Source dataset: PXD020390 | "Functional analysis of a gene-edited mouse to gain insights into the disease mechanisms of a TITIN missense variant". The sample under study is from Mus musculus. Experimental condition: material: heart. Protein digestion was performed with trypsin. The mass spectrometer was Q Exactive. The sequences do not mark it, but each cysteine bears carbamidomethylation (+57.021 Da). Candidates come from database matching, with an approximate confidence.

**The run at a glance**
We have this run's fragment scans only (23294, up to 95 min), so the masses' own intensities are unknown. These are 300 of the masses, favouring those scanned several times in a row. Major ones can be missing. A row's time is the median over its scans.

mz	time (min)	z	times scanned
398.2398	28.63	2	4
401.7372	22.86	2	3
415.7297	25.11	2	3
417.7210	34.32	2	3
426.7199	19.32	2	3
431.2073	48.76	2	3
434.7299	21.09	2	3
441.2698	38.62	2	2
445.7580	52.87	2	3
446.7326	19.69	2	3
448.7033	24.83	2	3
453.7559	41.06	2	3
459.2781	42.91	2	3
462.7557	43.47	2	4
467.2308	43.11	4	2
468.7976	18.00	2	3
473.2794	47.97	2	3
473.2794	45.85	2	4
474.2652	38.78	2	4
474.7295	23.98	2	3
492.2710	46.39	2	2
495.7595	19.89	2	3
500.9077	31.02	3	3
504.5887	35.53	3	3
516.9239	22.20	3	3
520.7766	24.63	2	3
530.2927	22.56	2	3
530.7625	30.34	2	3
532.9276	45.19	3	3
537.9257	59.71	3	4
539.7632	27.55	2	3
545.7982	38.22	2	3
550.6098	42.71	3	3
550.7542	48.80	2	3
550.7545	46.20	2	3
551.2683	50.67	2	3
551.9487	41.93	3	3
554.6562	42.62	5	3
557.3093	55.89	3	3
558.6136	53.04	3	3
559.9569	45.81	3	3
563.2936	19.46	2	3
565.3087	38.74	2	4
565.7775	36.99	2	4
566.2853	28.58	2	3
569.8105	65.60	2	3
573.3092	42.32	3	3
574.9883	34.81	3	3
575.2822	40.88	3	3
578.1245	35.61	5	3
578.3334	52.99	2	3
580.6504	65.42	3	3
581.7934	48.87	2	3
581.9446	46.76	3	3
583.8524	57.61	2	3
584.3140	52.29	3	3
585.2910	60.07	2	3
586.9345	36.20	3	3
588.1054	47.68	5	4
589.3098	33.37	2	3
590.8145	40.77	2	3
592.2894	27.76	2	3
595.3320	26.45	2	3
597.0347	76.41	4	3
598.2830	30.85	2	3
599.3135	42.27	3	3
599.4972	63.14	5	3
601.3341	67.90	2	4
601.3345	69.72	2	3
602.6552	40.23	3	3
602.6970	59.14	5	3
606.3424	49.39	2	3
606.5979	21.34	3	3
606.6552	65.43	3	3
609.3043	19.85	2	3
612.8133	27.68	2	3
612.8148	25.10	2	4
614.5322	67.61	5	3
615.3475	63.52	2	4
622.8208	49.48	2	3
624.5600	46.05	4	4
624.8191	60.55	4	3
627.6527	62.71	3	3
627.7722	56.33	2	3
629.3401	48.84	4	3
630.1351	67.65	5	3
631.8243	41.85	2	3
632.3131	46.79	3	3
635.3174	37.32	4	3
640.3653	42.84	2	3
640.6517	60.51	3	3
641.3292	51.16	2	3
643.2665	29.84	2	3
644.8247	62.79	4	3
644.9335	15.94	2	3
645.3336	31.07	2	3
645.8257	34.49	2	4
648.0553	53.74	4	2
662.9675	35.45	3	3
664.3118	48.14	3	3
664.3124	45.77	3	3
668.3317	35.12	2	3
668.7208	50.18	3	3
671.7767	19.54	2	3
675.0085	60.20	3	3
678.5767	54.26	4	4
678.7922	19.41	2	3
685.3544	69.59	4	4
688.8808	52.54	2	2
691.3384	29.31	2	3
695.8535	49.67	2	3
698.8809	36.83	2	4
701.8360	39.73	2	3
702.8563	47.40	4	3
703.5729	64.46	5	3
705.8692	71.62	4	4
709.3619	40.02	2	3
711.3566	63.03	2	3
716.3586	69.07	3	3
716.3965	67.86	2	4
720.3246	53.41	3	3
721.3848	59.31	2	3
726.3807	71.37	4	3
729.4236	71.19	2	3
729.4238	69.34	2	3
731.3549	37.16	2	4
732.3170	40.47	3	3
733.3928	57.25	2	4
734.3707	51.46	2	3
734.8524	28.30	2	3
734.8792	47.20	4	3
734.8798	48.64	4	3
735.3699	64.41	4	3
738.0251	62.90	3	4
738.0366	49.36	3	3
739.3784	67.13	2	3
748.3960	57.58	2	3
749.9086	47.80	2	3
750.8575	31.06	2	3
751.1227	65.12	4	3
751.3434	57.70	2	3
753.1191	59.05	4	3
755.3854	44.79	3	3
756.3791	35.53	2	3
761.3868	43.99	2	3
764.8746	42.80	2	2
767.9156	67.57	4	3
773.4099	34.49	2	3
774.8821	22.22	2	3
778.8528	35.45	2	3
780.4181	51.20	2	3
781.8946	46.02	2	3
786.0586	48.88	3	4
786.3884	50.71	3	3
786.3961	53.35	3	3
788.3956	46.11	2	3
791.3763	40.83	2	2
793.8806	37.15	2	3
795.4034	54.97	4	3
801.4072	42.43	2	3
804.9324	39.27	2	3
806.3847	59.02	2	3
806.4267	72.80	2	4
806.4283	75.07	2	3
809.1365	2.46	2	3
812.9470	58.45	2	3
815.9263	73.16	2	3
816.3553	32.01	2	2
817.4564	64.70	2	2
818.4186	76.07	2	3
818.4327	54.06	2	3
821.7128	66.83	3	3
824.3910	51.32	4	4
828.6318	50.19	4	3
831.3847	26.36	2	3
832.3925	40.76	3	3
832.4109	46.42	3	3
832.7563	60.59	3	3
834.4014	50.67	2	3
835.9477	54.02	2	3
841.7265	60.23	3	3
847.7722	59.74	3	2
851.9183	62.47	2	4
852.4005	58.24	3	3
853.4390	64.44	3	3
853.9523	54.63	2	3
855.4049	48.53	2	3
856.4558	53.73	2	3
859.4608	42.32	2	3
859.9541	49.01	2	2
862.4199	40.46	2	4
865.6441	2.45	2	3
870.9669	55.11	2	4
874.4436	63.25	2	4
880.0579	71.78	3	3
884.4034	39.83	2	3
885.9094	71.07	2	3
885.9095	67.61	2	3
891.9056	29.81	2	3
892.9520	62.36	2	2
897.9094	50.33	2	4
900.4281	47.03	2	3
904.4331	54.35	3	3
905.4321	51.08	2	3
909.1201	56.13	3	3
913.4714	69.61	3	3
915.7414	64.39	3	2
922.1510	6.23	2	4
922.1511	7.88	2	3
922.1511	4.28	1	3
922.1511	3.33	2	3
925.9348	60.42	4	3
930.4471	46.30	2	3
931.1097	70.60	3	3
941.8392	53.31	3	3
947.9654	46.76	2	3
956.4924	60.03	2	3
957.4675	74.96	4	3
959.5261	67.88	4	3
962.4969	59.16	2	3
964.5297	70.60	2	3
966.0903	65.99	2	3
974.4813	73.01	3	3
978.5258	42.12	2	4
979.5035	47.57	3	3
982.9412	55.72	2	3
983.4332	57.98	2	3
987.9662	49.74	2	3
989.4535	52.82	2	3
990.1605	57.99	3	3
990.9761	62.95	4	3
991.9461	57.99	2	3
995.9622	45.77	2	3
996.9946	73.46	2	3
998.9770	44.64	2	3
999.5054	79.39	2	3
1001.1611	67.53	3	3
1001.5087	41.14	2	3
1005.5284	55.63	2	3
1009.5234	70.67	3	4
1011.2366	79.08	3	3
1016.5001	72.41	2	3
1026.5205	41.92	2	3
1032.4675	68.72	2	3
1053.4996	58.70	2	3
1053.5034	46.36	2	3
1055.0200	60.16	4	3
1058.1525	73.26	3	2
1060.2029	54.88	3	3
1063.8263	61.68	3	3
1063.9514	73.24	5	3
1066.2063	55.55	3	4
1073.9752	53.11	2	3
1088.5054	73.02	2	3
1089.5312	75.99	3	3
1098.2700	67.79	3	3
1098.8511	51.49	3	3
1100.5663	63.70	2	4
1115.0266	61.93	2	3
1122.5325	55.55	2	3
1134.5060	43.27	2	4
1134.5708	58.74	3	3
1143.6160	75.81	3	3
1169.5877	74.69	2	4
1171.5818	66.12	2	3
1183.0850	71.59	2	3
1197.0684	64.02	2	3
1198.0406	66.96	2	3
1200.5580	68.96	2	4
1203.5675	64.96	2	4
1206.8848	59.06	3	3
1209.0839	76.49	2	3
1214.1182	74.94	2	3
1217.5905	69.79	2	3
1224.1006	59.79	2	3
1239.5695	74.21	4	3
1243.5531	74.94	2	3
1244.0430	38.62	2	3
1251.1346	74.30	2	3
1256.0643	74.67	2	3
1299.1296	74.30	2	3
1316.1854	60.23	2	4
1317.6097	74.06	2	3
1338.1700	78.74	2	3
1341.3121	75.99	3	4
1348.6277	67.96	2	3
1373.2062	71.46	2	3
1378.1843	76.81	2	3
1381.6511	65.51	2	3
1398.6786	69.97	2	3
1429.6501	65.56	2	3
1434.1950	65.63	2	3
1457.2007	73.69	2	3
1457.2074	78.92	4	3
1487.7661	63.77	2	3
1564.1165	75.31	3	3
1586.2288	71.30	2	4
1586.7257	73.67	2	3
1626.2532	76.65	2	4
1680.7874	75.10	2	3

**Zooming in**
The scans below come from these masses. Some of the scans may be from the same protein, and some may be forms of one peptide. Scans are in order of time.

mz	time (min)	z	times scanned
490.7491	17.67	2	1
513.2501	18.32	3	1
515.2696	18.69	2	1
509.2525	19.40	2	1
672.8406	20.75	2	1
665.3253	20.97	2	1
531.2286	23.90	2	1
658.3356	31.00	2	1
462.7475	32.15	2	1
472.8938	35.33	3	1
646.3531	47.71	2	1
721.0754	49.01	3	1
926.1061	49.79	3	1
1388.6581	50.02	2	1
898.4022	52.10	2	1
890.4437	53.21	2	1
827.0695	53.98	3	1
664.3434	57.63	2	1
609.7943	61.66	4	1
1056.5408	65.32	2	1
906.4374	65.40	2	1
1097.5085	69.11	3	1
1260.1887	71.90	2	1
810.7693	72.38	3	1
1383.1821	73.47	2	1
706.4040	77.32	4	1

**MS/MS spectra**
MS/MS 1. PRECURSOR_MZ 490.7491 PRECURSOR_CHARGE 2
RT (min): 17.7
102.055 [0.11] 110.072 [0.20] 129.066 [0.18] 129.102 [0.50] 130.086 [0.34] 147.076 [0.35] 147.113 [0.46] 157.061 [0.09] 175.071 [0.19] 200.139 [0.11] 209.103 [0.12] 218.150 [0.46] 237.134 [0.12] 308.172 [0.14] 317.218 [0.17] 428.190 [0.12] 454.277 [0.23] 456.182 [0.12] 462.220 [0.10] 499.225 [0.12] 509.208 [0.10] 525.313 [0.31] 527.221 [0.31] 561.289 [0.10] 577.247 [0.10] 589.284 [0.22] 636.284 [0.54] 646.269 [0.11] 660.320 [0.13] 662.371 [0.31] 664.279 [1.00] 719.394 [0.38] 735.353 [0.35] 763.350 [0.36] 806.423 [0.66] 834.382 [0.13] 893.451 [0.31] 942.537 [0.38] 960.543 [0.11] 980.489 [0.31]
Match: SSSGHAHVAK
Certainty: 0.99
Protein: Aspartate-beta-hydroxylase (Asph, A2AL78)
Peak annotations: 147.113: y1+, 218.150: y2+, 317.218: y3+, 454.277: y4+, 525.313: y5+, 662.371: y6+, 719.394: y7+, 806.423: y8+, 893.451: y9+, 175.071: b2+, 456.182: b5+, 527.221: b6+, 664.279: b7+, 763.350: b8+, 834.382: b9+, 129.102: y1-H2O+, 130.086: y1-NH3+, 200.139: y2-H2O+, 157.061: b2-H2O+, 509.208: b6-H2O+, 646.269: b7-H2O+, 147.076: a2+, 428.190: a5+, 499.225: a6+, 636.284: a7+, 735.353: a8+, 980.489: precursor+, 209.103: int. HA, 237.134: int. HV, 308.172: int. AHV, 110.072: imm(H)

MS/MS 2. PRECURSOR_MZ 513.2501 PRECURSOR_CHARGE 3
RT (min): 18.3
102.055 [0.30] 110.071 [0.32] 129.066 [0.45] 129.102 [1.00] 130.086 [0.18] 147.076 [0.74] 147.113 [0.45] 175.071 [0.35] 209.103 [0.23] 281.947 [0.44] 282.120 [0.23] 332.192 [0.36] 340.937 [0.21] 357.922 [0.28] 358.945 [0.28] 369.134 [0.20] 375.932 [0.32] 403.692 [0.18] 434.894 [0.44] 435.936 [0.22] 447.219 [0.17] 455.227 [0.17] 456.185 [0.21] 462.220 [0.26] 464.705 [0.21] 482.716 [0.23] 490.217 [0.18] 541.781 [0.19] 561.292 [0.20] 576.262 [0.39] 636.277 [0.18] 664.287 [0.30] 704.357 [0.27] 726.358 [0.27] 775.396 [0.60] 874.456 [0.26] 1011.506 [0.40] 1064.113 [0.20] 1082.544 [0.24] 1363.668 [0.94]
Compared with scan 1, this peptide measures about 557.24 Da heavier. Recurring here: that scan's b2+, b5+, b7+ and y1+. Moved by the same mass: scan 1's y2+ to 775.396 (y7+ here), y3+ to 874.456 (y8+ here), y5+ to 1082.544 (y10+ here), y8+ to 1363.668 (y13+ here).
Match: SSSGHAHVAKEN(+0.98)GQK
Certainty: 0.99
Protein: Aspartate-beta-hydroxylase (Asph, A2AL78)
Peak annotations: 147.113: y1+, 332.192: y3+, 447.219: y4+, 576.262: y5+, 704.357: y6+, 775.396: y7+, 874.456: y8+, 1082.544: y10+, 541.781: y10++, 1363.668: y13+, 455.227: y13+++, 175.071: b2+, 456.185: b5+, 664.287: b7+, 129.102: y1-H2O+, 130.086: y1-NH3+, 147.076: a2+, 209.103: int. HA, 282.120: int. SGH, 102.055: imm(E), 110.071: imm(H)

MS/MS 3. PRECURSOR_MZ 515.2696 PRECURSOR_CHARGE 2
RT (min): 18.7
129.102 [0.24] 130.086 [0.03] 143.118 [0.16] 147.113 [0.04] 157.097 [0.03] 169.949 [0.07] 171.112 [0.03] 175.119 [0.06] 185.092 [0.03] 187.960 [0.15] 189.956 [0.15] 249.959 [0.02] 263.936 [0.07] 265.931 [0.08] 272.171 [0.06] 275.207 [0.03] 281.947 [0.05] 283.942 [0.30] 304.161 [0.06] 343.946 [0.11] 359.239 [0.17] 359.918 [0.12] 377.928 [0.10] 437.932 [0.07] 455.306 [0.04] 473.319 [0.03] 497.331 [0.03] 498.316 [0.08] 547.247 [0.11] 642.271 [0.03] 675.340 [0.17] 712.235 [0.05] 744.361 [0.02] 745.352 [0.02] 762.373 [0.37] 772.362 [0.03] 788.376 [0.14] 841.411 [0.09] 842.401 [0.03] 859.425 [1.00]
Match: AVPSKNEER
Certainty: 0.99
Protein: Aspartate-beta-hydroxylase (Asph, A2AL78)
Peak annotations: 175.119: y1+, 304.161: y2+, 547.247: y4+, 675.340: y5+, 762.373: y6+, 859.425: y7+, 171.112: b2+, 744.361: y6-H2O+, 745.352: y6-NH3+, 841.411: y7-H2O+, 842.401: y7-NH3+, 143.118: a2+, 157.097: int. PS-CO, 185.092: int. PS

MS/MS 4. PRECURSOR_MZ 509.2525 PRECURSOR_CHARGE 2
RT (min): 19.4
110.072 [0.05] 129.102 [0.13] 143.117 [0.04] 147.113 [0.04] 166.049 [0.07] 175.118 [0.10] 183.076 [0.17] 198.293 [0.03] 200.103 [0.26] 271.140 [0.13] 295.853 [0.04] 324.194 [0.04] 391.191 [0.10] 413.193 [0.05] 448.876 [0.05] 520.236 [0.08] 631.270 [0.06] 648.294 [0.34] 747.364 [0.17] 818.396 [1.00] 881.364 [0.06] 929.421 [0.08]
Match: AQAVQESER
Certainty: 0.99
Protein: Pleckstrin homology-like domain family B member 1 (Phldb1, Q6PDH0)
Peak annotations: 175.118: y1+, 391.191: y3+, 520.236: y4+, 648.294: y5+, 747.364: y6+, 818.396: y7+, 200.103: b2+, 271.140: b3+, 631.270: y5-NH3+, 183.076: b2-NH3+

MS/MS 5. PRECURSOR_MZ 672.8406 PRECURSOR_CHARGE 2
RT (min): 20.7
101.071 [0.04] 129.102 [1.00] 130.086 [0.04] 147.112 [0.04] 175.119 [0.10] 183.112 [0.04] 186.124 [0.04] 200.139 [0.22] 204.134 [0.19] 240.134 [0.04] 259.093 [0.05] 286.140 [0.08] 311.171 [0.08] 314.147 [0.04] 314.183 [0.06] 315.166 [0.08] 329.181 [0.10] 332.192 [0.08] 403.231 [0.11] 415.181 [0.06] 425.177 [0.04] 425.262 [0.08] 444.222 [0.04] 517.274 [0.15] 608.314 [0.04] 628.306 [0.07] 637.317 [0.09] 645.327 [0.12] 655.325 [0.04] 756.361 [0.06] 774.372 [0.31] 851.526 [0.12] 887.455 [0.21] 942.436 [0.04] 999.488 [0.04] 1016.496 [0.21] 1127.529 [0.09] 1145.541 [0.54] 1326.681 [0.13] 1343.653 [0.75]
Match: AKEELEQNAQGK
Certainty: 0.99
Protein: Cardiomyopathy-associated protein 5 (Cmya5, Q70KF4)
Peak annotations: 147.112: y1+, 204.134: y2+, 332.192: y3+, 403.231: y4+, 517.274: y5+, 645.327: y6+, 774.372: y7+, 887.455: y8+, 1016.496: y9+, 1145.541: y10+, 637.317: y11++, 200.139: b2+, 329.181: b3+, 129.102: y1-H2O+, 130.086: y1-NH3+, 186.124: y2-H2O+, 314.183: y3-H2O+, 315.166: y3-NH3+, 628.306: y6-NH3+, 756.361: y7-H2O+, 1127.529: y10-H2O+, 183.112: b2-NH3+, 311.171: b3-H2O+, 259.093: int. EE, 314.147: int. QNA, 101.071: imm(Q)

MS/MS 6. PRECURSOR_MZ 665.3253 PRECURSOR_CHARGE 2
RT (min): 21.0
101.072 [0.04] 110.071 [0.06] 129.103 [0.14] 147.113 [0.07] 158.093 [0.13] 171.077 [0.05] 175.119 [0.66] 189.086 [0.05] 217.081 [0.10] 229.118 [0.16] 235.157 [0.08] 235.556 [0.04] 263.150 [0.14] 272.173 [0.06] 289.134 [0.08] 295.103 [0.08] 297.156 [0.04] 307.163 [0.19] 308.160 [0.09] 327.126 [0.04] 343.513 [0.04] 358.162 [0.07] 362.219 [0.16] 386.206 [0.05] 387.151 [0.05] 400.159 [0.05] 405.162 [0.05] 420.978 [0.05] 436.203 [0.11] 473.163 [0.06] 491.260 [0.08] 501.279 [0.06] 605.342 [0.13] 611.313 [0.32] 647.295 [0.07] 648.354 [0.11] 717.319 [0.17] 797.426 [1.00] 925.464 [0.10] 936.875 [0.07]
Match: STDTQPAQTQPR
Certainty: 0.99
Protein: Alpha-protein kinase 3 (Alpk3, Q924C5)
Peak annotations: 175.119: y1+, 272.173: y2+, 501.279: y4+, 797.426: y7+, 189.086: b2+, 405.162: b4+, 158.093: y1-NH3+, 171.077: b2-H2O+, 387.151: b4-H2O+, 217.081: int. TD, 297.156: int. QPA, 101.072: imm(Q)

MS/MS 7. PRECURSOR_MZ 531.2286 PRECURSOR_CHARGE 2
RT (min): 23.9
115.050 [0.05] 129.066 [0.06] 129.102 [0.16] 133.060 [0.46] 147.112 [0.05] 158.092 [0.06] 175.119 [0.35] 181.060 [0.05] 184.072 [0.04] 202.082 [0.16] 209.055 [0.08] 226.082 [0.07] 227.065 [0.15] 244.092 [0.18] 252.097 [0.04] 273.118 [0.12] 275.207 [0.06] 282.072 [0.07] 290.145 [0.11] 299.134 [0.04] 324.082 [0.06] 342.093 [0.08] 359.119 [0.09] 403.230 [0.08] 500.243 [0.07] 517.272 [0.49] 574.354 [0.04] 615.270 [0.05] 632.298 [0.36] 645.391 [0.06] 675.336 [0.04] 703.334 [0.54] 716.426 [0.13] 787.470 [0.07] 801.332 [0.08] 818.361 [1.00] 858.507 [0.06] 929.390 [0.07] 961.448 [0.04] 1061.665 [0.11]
Match: DQDADNLDR
Certainty: 0.99
Protein: Catenin alpha-3 (Ctnna3, Q65CL1)
Peak annotations: 175.119: y1+, 290.145: y2+, 403.230: y3+, 517.272: y4+, 632.298: y5+, 703.334: y6+, 818.361: y7+, 244.092: b2+, 359.119: b3+, 158.092: y1-NH3+, 273.118: y2-NH3+, 500.243: y4-NH3+, 615.270: y5-NH3+, 801.332: y7-NH3+, 929.390: y8-NH3+, 226.082: b2-H2O+, 227.065: b2-NH3+, 342.093: b3-NH3+
Probably mixed in: SNAAAAALDKK [z=2] - 147.112: y1+, 202.082: b2+, 275.207: y2+, 574.354: y5+, 645.391: y6+, 716.426: y7+, 787.470: y8+, 858.507: y9+

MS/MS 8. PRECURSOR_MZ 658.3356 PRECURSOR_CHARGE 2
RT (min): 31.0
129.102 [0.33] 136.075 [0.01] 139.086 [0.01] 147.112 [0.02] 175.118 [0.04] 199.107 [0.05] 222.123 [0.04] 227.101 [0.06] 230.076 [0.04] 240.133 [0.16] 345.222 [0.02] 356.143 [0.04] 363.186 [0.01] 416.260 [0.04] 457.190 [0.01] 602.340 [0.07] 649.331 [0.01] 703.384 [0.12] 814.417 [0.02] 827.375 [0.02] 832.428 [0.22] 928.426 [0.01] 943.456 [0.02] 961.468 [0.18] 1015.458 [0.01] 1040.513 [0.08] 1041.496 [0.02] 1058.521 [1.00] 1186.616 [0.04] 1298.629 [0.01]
Match: EKPEETWAAVR
Certainty: 0.99
Protein: Catenin alpha-3 (Ctnna3, Q65CL1)
Peak annotations: 175.118: y1+, 345.222: y3+, 416.260: y4+, 602.340: y5+, 703.384: y6+, 832.428: y7+, 961.468: y8+, 1058.521: y9+, 1186.616: y10+, 814.417: y7-H2O+, 943.456: y8-H2O+, 1040.513: y9-H2O+, 1041.496: y9-NH3+, 240.133: b2-H2O+, 649.331: precursor-H2O++, 199.107: int. PE-CO, 227.101: int. PE, 356.143: int. PEE, 457.190: int. PEET

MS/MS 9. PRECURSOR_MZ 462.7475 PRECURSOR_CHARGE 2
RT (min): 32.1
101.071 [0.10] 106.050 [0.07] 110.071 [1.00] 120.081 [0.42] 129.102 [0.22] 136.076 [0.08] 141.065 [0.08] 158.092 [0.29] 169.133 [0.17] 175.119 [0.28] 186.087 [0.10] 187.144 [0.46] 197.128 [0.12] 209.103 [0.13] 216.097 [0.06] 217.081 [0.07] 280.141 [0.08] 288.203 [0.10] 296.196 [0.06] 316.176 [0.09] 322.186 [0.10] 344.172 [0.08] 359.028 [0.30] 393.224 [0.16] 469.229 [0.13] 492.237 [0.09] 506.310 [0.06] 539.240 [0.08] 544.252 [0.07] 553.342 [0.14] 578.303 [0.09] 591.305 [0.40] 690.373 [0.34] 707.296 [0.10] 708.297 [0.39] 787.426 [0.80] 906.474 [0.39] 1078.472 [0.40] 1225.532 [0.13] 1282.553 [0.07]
Match: HPVVMWR
Certainty: 0.98
Protein: Catenin alpha-3 (Ctnna3, Q65CL1)
Peak annotations: 175.119: y1+, 492.237: y3+, 591.305: y4+, 690.373: y5+, 787.426: y6+, 158.092: y1-NH3+, 344.172: y2-NH3+, 316.176: b3-H2O+, 169.133: int. PV-CO, 197.128: int. PV, 296.196: int. PVV, 110.071: imm(H)

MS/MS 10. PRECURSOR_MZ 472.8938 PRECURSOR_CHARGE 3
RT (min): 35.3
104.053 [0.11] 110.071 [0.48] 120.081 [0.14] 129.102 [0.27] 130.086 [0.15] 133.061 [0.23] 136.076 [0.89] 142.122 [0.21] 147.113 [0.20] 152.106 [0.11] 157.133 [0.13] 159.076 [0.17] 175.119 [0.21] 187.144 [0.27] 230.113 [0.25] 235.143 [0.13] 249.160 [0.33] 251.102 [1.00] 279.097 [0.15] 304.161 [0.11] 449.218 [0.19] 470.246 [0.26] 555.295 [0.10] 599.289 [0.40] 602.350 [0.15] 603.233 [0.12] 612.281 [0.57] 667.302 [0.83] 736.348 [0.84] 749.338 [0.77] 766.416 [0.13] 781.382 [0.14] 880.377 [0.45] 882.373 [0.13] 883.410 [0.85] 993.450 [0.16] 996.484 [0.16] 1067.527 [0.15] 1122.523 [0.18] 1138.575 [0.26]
Match: DYAAIFHEHTGR
Certainty: 0.99
Protein: Catenin alpha-3 (Ctnna3, Q65CL1)
Peak annotations: 175.119: y1+, 470.246: y4+, 599.289: y5+, 736.348: y6+, 883.410: y7+, 1067.527: y9+, 1138.575: y10+, 279.097: b2+, 251.102: a2+, 159.076: int. TG, 110.071: imm(H), 120.081: imm(F), 136.076: imm(Y)

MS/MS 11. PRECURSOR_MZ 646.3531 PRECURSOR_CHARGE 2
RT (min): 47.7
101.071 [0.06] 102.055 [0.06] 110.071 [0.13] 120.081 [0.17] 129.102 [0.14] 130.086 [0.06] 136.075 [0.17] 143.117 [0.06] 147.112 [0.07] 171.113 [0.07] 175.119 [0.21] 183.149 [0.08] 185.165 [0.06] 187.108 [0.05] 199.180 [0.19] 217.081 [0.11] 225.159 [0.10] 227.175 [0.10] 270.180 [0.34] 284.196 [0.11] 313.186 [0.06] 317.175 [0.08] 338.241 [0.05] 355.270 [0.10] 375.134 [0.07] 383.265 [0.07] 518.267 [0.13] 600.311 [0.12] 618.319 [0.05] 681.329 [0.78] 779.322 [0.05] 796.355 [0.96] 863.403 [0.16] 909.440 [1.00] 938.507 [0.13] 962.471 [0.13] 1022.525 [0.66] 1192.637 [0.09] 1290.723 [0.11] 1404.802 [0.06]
Match: VGILLDYTNQR
Certainty: 0.99
Protein: Cardiomyopathy-associated protein 5 (Cmya5, Q70KF4)
Peak annotations: 175.119: y1+, 518.267: y4+, 681.329: y5+, 796.355: y6+, 909.440: y7+, 1022.525: y8+, 1192.637: y10+, 270.180: b3+, 383.265: b4+, 129.102: a2+, 355.270: a4+, 143.117: int. GI-CO, 171.113: int. GI, 199.180: int. IL-CO, 227.175: int. IL, 284.196: int. GIL, 101.071: imm(Q), 136.075: imm(Y)

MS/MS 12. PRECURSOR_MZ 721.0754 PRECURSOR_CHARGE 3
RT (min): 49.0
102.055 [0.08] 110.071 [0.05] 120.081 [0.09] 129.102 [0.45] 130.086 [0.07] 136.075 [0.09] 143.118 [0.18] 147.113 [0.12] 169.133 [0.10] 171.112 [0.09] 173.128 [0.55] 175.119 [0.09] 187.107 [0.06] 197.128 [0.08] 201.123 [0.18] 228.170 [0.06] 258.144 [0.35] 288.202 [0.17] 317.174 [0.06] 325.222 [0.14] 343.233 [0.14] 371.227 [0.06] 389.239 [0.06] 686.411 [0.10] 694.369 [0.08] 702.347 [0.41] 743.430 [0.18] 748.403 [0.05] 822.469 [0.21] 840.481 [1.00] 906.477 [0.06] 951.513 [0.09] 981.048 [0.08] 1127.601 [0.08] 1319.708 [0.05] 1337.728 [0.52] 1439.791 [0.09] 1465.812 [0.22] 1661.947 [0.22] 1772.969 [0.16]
Match: SLGIEPVKPIGTEPGPSILEK
Certainty: 0.99
Protein: Cardiomyopathy-associated protein 5 (Cmya5, Q70KF4)
Peak annotations: 147.113: y1+, 389.239: y3+, 686.411: y6+, 743.430: y7+, 840.481: y8+, 1127.601: y11+, 1337.728: y13+, 1465.812: y14+, 1661.947: y16+, 981.048: y19++, 201.123: b2+, 258.144: b3+, 371.227: b4+, 1772.969: b18+, 129.102: y1-H2O+, 130.086: y1-NH3+, 822.469: y8-H2O+, 951.513: y9-H2O+, 1319.708: y13-H2O+, 173.128: a2+, 343.233: a4+, 143.118: int. LG-CO, 169.133: int. PV-CO, 171.112: int. LG, 197.128: int. PV, 228.170: int. VK, 325.222: int. PVK, 102.055: imm(E)

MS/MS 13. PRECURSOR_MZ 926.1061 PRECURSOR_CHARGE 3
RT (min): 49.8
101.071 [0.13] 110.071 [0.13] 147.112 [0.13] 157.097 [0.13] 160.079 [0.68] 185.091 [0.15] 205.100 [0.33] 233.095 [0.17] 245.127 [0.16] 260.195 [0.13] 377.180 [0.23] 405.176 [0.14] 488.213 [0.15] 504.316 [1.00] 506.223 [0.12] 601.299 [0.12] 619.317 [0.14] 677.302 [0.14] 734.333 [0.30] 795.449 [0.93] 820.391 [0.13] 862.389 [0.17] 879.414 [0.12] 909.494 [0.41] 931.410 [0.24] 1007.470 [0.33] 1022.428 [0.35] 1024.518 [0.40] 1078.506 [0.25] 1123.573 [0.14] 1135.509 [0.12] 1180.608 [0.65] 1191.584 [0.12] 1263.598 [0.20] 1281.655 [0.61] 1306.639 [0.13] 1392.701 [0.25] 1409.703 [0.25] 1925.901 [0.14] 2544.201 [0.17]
Match: MTPSGYTLDQCIQTGVDNPGHPFIK
Certainty: 0.99
Protein: Creatine kinase S-type, mitochondrial (Ckmt2, Q6P8J7)
Peak annotations: 147.112: y1+, 260.195: y2+, 504.316: y4+, 795.449: y7+, 909.494: y8+, 1024.518: y9+, 1180.608: y11+, 1281.655: y12+, 1409.703: y13+, 1925.901: y17+, 2544.201: y23+, 233.095: b2+, 1263.598: y23-H2O++, 205.100: a2+, 157.097: int. GV, 185.091: int. PS, 245.127: int. PF, 405.176: int. PSGY, 506.223: int. PSGYT, 101.071: imm(Q), 110.071: imm(H)

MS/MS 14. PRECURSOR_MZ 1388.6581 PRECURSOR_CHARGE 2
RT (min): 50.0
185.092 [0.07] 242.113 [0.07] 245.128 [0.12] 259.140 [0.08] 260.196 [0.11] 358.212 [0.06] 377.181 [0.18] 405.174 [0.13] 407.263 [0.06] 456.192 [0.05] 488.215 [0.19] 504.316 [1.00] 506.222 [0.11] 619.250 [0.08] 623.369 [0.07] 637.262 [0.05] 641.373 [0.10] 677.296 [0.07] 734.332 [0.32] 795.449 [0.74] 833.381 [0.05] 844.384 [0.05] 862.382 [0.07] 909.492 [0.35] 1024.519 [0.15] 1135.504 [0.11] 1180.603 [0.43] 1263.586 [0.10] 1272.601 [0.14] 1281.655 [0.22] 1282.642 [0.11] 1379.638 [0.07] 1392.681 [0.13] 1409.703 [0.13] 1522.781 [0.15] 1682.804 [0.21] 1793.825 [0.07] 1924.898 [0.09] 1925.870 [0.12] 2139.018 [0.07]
The same neutral mass as scan 13, in a different charge state and at about the same time. Recurring here: that scan's y2+, y4+, y7+, y8+, y9+, y11+, y12+ and y13+.
Match: MTPSGYTLDQCIQTGVDNPGHPFIK
Certainty: 0.99
Protein: Creatine kinase S-type, mitochondrial (Ckmt2, Q6P8J7)
Peak annotations: 260.196: y2+, 407.263: y3+, 504.316: y4+, 641.373: y5+, 795.449: y7+, 909.492: y8+, 1024.519: y9+, 1180.603: y11+, 1281.655: y12+, 1409.703: y13+, 1522.781: y14+, 1682.804: y15+, 1272.601: y23++, 637.262: b6+, 1392.681: y13-NH3+, 1793.825: y16-NH3+, 1263.586: y23-H2O++, 456.192: b5-H2O+, 619.250: b6-H2O+, 833.381: b8-H2O+, 1379.638: precursor-H2O++, 185.092: int. PS, 242.113: int. PSG, 245.128: int. PF, 358.212: int. PFI, 405.174: int. PSGY, 506.222: int. PSGYT

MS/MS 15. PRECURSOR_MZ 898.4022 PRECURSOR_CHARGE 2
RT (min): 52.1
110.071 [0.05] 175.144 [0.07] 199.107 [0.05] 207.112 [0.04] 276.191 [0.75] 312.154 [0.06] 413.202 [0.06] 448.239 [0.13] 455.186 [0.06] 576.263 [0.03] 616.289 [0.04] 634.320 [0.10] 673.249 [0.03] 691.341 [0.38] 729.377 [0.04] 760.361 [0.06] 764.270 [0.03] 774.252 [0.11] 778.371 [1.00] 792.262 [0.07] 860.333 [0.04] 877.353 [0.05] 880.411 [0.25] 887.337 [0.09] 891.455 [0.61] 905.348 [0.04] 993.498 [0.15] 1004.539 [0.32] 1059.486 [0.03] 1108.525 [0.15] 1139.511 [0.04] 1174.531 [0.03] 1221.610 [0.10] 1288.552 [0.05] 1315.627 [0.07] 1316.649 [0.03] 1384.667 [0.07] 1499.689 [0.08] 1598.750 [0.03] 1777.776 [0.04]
Match: unidentified

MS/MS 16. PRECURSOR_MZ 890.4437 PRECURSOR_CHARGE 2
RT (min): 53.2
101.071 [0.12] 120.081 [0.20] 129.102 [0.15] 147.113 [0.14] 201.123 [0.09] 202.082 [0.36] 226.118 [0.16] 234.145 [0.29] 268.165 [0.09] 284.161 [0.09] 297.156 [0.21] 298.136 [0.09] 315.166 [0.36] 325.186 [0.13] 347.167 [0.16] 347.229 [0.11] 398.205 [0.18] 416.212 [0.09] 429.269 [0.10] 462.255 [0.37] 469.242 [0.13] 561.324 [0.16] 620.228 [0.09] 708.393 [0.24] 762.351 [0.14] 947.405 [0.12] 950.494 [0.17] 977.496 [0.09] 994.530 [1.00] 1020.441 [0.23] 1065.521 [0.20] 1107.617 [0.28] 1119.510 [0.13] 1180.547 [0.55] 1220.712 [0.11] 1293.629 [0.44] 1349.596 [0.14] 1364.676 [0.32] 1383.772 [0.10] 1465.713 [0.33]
Match: NSLTALDDNQFVDISK
Certainty: 0.99
Protein: Catenin alpha-3 (Ctnna3, Q65CL1)
Peak annotations: 147.113: y1+, 234.145: y2+, 347.229: y3+, 462.255: y4+, 561.324: y5+, 708.393: y6+, 950.494: y8+, 1065.521: y9+, 1180.547: y10+, 1293.629: y11+, 1364.676: y12+, 1465.713: y13+, 202.082: b2+, 315.166: b3+, 416.212: b4+, 129.102: y1-H2O+, 297.156: b3-H2O+, 298.136: b3-NH3+, 398.205: b4-H2O+, 469.242: b5-H2O+, 201.123: int. SL, 101.071: imm(Q), 120.081: imm(F)

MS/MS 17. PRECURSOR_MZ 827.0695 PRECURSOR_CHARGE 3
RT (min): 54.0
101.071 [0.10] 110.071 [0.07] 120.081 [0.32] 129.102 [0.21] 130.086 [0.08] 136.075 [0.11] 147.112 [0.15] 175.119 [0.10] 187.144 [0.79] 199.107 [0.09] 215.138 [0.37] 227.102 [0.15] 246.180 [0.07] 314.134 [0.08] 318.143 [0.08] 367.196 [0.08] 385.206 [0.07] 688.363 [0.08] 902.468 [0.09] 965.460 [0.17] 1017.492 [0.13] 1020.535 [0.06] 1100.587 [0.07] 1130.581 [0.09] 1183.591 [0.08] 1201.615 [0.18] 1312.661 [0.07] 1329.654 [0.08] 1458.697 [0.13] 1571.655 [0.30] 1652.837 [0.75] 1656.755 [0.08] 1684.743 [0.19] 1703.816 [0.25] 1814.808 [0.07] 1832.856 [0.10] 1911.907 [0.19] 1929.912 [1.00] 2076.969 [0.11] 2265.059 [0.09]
Match: TLTSFPESSAEQALDHEYNLVK
Certainty: 0.99
Protein: Cardiomyopathy-associated protein 5 (Cmya5, Q70KF4)
Peak annotations: 147.112: y1+, 246.180: y2+, 902.468: y7+, 1017.492: y8+, 1130.581: y9+, 1201.615: y10+, 1703.816: y15+, 1832.856: y16+, 1929.912: y17+, 965.460: y17++, 2076.969: y18+, 2265.059: y20+, 215.138: b2+, 129.102: y1-H2O+, 130.086: y1-NH3+, 1911.907: y17-H2O+, 385.206: b4-H2O+, 187.144: a2+, 199.107: int. PE-CO, 227.102: int. PE, 314.134: int. PES, 101.071: imm(Q), 110.071: imm(H), 120.081: imm(F), 136.075: imm(Y)

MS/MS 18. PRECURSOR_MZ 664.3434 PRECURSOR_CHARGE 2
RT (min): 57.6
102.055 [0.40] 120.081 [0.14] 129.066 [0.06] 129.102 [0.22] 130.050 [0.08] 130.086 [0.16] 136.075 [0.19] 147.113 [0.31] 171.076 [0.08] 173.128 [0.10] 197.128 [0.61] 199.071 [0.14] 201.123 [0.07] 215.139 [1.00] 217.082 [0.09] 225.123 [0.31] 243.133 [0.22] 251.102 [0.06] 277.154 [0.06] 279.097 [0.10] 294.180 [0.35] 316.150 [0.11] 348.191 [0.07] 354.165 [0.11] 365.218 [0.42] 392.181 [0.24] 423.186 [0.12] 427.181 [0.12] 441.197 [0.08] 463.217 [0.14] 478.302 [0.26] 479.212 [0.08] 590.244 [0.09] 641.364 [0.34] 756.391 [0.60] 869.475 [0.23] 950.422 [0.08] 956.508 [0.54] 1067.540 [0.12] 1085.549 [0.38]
Match: ELESLDYLAFK
Certainty: 0.99
Protein: Catenin alpha-3 (Ctnna3, Q65CL1)
Peak annotations: 147.113: y1+, 294.180: y2+, 365.218: y3+, 478.302: y4+, 641.364: y5+, 756.391: y6+, 869.475: y7+, 956.508: y8+, 1085.549: y9+, 243.133: b2+, 129.102: y1-H2O+, 130.086: y1-NH3+, 277.154: y2-NH3+, 348.191: y3-NH3+, 1067.540: y9-H2O+, 225.123: b2-H2O+, 354.165: b3-H2O+, 441.197: b4-H2O+, 102.055: a1+, 215.139: a2+, 173.128: int. SL-CO, 199.071: int. ES-H2O, 201.123: int. SL, 217.082: int. ES, 251.102: int. DY-CO, 279.097: int. DY, 316.150: int. SLD, 392.181: int. LDY, 463.217: int. DYLA, 479.212: int. SLDY, 120.081: imm(F), 136.075: imm(Y)

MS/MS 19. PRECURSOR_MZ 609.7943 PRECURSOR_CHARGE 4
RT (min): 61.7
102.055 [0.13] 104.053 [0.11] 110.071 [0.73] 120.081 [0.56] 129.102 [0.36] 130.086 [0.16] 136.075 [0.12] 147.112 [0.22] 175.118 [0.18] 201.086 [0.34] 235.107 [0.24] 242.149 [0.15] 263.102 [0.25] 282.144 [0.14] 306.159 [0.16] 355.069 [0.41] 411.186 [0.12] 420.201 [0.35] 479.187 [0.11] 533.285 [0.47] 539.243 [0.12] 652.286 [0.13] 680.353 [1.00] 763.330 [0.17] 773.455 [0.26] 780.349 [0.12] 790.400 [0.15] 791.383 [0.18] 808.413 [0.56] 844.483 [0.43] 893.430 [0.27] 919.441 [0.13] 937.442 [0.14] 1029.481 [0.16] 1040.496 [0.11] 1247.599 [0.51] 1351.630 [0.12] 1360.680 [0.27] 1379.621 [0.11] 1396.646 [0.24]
Match: KMEFLHDQMVHFLQSMDTAK
Certainty: 0.90
Protein: Cardiomyopathy-associated protein 5 (Cmya5, Q70KF4)
Peak annotations: 147.112: y1+, 652.286: y6+, 780.349: y7+, 893.430: y8+, 1040.496: y9+, 1029.481: b8+, 1396.646: b11+, 129.102: y1-H2O+, 130.086: y1-NH3+, 763.330: y7-NH3+, 1379.621: b11-NH3+, 102.055: imm(E), 104.053: imm(M), 110.071: imm(H), 120.081: imm(F)

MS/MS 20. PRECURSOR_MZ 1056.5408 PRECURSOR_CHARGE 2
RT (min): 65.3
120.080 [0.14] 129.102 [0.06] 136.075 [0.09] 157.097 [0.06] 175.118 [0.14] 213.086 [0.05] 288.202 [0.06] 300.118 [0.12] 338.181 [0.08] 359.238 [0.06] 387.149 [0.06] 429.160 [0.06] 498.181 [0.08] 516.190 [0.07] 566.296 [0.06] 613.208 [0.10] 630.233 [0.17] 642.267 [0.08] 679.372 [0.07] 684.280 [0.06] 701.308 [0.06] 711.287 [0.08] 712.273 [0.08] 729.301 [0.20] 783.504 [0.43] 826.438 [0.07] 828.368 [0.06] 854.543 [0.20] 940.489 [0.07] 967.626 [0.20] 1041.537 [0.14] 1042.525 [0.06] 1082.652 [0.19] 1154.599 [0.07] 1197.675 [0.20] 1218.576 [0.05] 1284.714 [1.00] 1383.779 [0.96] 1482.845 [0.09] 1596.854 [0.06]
Match: SPDSENVVSDDLAPTLLALR
Certainty: 0.99
Protein: a variant or close relative of Cardiomyopathy-associated protein 5 (Cmya5, Q70KF4)
Peak annotations: 175.118: y1+, 288.202: y2+, 359.238: y3+, 783.504: y7+, 854.543: y8+, 967.626: y9+, 1082.652: y10+, 1197.675: y11+, 1284.714: y12+, 1383.779: y13+, 1482.845: y14+, 300.118: b3+, 387.149: b4+, 516.190: b5+, 630.233: b6+, 729.301: b7+, 828.368: b8+, 498.181: b5-H2O+, 613.208: b6-NH3+, 711.287: b7-H2O+, 712.273: b7-NH3+, 157.097: a2+, 701.308: a7+, 213.086: int. PD, 429.160: int. PDSE, 642.267: int. PDSENV

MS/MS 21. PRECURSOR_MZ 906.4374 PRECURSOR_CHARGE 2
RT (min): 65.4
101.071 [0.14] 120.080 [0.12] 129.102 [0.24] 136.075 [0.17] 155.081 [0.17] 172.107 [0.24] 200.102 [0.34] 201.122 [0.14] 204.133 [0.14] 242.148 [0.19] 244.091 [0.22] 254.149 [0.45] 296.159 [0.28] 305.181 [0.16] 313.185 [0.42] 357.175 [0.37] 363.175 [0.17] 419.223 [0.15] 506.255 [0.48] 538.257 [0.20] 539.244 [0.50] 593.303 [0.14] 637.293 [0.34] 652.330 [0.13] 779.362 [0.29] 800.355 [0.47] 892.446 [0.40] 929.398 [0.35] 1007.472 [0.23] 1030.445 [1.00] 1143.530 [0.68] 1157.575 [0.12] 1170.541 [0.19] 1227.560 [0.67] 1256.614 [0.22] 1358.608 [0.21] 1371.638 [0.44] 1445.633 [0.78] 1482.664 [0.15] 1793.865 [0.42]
Match: QALQDLLTEYMSNTGK
Certainty: 0.90
Protein: Catenin alpha-3 (Ctnna3, Q65CL1)
Peak annotations: 204.133: y2+, 305.181: y3+, 419.223: y4+, 506.255: y5+, 637.293: y6+, 800.355: y7+, 929.398: y8+, 1030.445: y9+, 1143.530: y10+, 1256.614: y11+, 1371.638: y12+, 200.102: b2+, 313.185: b3+, 129.102: y1-H2O+, 1482.664: y13-NH3+, 296.159: b3-NH3+, 538.257: b5-H2O+, 539.244: b5-NH3+, 652.330: b6-NH3+, 1157.575: b10-H2O+, 101.071: a1+, 172.107: a2+, 242.148: int. LQ, 244.091: int. QD, 357.175: int. LQD, 136.075: imm(Y)

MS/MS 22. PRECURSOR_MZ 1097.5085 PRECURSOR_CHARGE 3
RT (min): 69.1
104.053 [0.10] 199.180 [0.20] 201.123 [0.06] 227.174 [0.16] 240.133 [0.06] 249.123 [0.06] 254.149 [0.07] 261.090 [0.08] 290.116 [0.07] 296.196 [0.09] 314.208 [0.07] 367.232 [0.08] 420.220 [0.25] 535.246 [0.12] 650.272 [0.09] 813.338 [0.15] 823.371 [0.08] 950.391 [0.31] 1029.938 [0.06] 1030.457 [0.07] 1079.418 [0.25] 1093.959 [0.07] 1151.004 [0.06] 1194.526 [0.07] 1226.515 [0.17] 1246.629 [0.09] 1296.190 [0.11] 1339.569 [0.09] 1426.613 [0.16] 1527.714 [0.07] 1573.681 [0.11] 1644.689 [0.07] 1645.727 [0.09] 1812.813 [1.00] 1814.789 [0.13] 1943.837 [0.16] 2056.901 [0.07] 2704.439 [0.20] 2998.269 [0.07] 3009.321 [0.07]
Match: LLSAMESTASLENMPAAFSLFEHYDDSSAR
Certainty: 0.99
Protein: Cardiomyopathy-associated protein 5 (Cmya5, Q70KF4)
Peak annotations: 420.220: y4+, 535.246: y5+, 650.272: y6+, 813.338: y7+, 950.391: y8+, 1079.418: y9+, 1226.515: y10+, 1339.569: y11+, 1426.613: y12+, 1573.681: y13+, 1812.813: y16+, 1943.837: y17+, 1093.959: y19++, 227.174: b2+, 314.208: b3+, 296.196: b3-H2O+, 367.232: b4-H2O+, 199.180: a2+, 201.123: int. LS, 240.133: int. PAA, 261.090: int. ME, 290.116: int. SAM, 104.053: imm(M)

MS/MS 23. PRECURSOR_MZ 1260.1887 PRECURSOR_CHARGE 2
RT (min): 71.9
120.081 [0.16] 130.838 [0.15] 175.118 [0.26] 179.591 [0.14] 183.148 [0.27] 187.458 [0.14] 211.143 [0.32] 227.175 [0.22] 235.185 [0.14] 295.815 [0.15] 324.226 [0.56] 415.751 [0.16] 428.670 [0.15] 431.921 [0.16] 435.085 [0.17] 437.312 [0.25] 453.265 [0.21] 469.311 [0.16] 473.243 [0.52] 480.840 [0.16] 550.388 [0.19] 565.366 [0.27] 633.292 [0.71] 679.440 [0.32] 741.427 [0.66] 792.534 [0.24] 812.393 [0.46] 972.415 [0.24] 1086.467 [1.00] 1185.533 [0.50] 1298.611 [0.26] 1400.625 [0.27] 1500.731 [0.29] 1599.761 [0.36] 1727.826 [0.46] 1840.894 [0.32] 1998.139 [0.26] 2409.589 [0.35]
Match: LLEPLIIQVTTLVNCPQNPSNR
Certainty: 0.99
Protein: Catenin alpha-3 (Ctnna3, Q65CL1)
Peak annotations: 175.118: y1+, 473.243: y4+, 812.393: y7+, 972.415: y8+, 1086.467: y9+, 1185.533: y10+, 1298.611: y11+, 1500.731: y13+, 1599.761: y14+, 1727.826: y15+, 1840.894: y16+, 227.175: b2+, 453.265: b4+, 679.440: b6+, 792.534: b7+, 183.148: int. PL-CO, 211.143: int. PL, 324.226: int. PLI, 437.312: int. PLII, 565.366: int. PLIIQ

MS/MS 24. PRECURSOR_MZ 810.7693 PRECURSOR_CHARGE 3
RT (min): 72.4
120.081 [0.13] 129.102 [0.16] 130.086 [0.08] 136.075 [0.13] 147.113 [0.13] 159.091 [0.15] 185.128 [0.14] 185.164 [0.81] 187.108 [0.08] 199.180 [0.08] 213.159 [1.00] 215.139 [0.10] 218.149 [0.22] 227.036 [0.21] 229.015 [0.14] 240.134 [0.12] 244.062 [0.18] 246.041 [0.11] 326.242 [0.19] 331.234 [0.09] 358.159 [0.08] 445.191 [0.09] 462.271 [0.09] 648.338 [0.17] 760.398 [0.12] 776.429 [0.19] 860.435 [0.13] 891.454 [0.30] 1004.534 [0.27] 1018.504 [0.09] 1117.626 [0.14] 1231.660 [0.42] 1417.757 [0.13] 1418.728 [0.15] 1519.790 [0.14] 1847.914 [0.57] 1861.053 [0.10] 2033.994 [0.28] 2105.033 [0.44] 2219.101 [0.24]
Match: VLLASVEEATWNLLDKGEMIAK
Certainty: 0.99
Protein: Catenin alpha-3 (Ctnna3, Q65CL1)
Peak annotations: 147.113: y1+, 218.149: y2+, 331.234: y3+, 462.271: y4+, 648.338: y6+, 776.429: y7+, 891.454: y8+, 1004.534: y9+, 1117.626: y10+, 1231.660: y11+, 1417.757: y12+, 1847.914: y16+, 2033.994: y18+, 2105.033: y19+, 213.159: b2+, 326.242: b3+, 129.102: y1-H2O+, 130.086: y1-NH3+, 185.164: a2+, 185.128: int. LA, 187.108: int. SV, 358.159: int. VEE, 445.191: int. SVEE, 159.091: imm(W)

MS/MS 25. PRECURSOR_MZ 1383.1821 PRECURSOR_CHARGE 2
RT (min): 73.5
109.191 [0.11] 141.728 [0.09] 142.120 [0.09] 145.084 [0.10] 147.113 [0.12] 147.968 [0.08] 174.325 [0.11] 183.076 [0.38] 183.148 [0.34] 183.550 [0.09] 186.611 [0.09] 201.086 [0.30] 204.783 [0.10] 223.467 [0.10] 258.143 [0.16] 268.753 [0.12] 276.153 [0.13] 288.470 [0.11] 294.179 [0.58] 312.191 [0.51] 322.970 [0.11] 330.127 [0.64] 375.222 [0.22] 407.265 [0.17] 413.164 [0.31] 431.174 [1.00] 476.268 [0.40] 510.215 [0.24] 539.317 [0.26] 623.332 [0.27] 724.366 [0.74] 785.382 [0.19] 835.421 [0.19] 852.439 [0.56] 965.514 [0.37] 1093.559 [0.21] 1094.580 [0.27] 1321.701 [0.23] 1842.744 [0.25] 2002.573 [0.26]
Match: (+42.01)-SAETPITLNMDTQDLQIQTFTVEK
Certainty: 0.90
Protein: Catenin alpha-3 (Ctnna3, Q65CL1)
Peak annotations: 147.113: y1+, 276.153: y2+, 375.222: y3+, 476.268: y4+, 623.332: y5+, 852.439: y7+, 965.514: y8+, 1321.701: y11+, 201.086: b2+, 330.127: b3+, 431.174: b4+, 258.143: y2-H2O+, 835.421: y7-NH3+, 183.076: b2-H2O+, 413.164: b4-H2O+, 510.215: b5-H2O+, 294.179: int. TPI-H2O, 312.191: int. TPI, 539.317: int. PITLN

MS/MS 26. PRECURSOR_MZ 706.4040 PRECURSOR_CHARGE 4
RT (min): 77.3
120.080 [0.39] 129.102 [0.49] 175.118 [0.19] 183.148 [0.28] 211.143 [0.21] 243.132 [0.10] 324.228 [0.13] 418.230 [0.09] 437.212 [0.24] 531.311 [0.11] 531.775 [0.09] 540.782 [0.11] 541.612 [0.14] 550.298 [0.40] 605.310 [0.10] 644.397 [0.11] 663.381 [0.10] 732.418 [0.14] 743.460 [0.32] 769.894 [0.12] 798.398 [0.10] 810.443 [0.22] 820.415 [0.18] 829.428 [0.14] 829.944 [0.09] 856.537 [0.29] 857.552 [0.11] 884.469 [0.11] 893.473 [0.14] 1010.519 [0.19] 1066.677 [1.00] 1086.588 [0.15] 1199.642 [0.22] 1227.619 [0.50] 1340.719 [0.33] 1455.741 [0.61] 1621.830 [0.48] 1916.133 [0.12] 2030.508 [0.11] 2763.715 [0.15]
Match: KAIIDHISDSFLDTTVPLLVLIEAAK
Certainty: 0.90
Protein: Catenin alpha-3 (Ctnna3, Q65CL1)
Peak annotations: 418.230: y4+, 531.311: y5+, 644.397: y6+, 743.460: y7+, 856.537: y8+, 1066.677: y10+, 540.782: b10++, 1227.619: b11+, 1340.719: b12+, 1455.741: b13+, 829.428: b15++, 129.102: y1-H2O+, 531.775: b10-H2O++, 605.310: b11-H2O++, 769.894: b14-H2O++, 820.415: b15-H2O++, 1199.642: a11+, 183.148: int. PL-CO, 211.143: int. PL, 243.132: int. IE, 324.228: int. PLL, 120.080: imm(F)

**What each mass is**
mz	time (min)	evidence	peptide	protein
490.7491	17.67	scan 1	SSSGHAHVAK	Asph
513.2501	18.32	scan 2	SSSGHAHVAKEN(+0.98)GQK	Asph
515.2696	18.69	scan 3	AVPSKNEER	Asph
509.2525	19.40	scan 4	AQAVQESER	Phldb1
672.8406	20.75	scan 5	AKEELEQNAQGK	Cmya5
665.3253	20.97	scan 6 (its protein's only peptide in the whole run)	STDTQPAQTQPR	Alpk3 (rests on one peptide)
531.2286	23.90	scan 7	DQDADNLDR	Ctnna3
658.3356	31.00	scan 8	EKPEETWAAVR	Ctnna3
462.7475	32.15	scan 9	HPVVMWR	Ctnna3
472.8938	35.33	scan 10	DYAAIFHEHTGR	Ctnna3
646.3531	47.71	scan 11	VGILLDYTNQR	Cmya5
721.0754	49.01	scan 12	SLGIEPVKPIGTEPGPSILEK	Cmya5
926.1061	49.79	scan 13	MTPSGYTLDQCIQTGVDNPGHPFIK	Ckmt2
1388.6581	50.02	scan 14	MTPSGYTLDQCIQTGVDNPGHPFIK	Ckmt2
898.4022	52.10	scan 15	no label	-
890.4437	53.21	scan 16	NSLTALDDNQFVDISK	Ctnna3
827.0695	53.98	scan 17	TLTSFPESSAEQALDHEYNLVK	Cmya5
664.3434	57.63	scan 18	ELESLDYLAFK	Ctnna3
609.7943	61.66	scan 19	KMEFLHDQMVHFLQSMDTAK	Cmya5
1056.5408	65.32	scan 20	SPDSENVVSDDLAPTLLALR	a variant or close relative of Cmya5
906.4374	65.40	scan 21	QALQDLLTEYMSNTGK	Ctnna3
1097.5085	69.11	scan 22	LLSAMESTASLENMPAAFSLFEHYDDSSAR	Cmya5
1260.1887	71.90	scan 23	LLEPLIIQVTTLVNCPQNPSNR	Ctnna3
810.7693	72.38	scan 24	VLLASVEEATWNLLDKGEMIAK	Ctnna3
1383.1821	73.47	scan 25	(+42.01)-SAETPITLNMDTQDLQIQTFTVEK	Ctnna3
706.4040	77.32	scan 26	KAIIDHISDSFLDTTVPLLVLIEAAK	Ctnna3

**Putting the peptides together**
- Scans 1, 2 and 3: 3 peptides of Aspartate-beta-hydroxylase (Asph, A2AL78). These scans cover residues 146-154 and 228-242 of its 245 residues.
- Scans 5, 11, 12, 17, 19, 20 and 22: 7 peptides of Cardiomyopathy-associated protein 5 (Cmya5, Q70KF4) or of its close relatives.
- Scans 7, 8, 9, 10, 16, 18, 21, 23, 24, 25 and 26: 11 peptides of Catenin alpha-3 (Ctnna3, Q65CL1). These scans cover residues 2-47, 57-78, 180-190, 337-352, 379-404, 413-424, 527-535, 596-611, 843-849 and 862-872 of its 895 residues.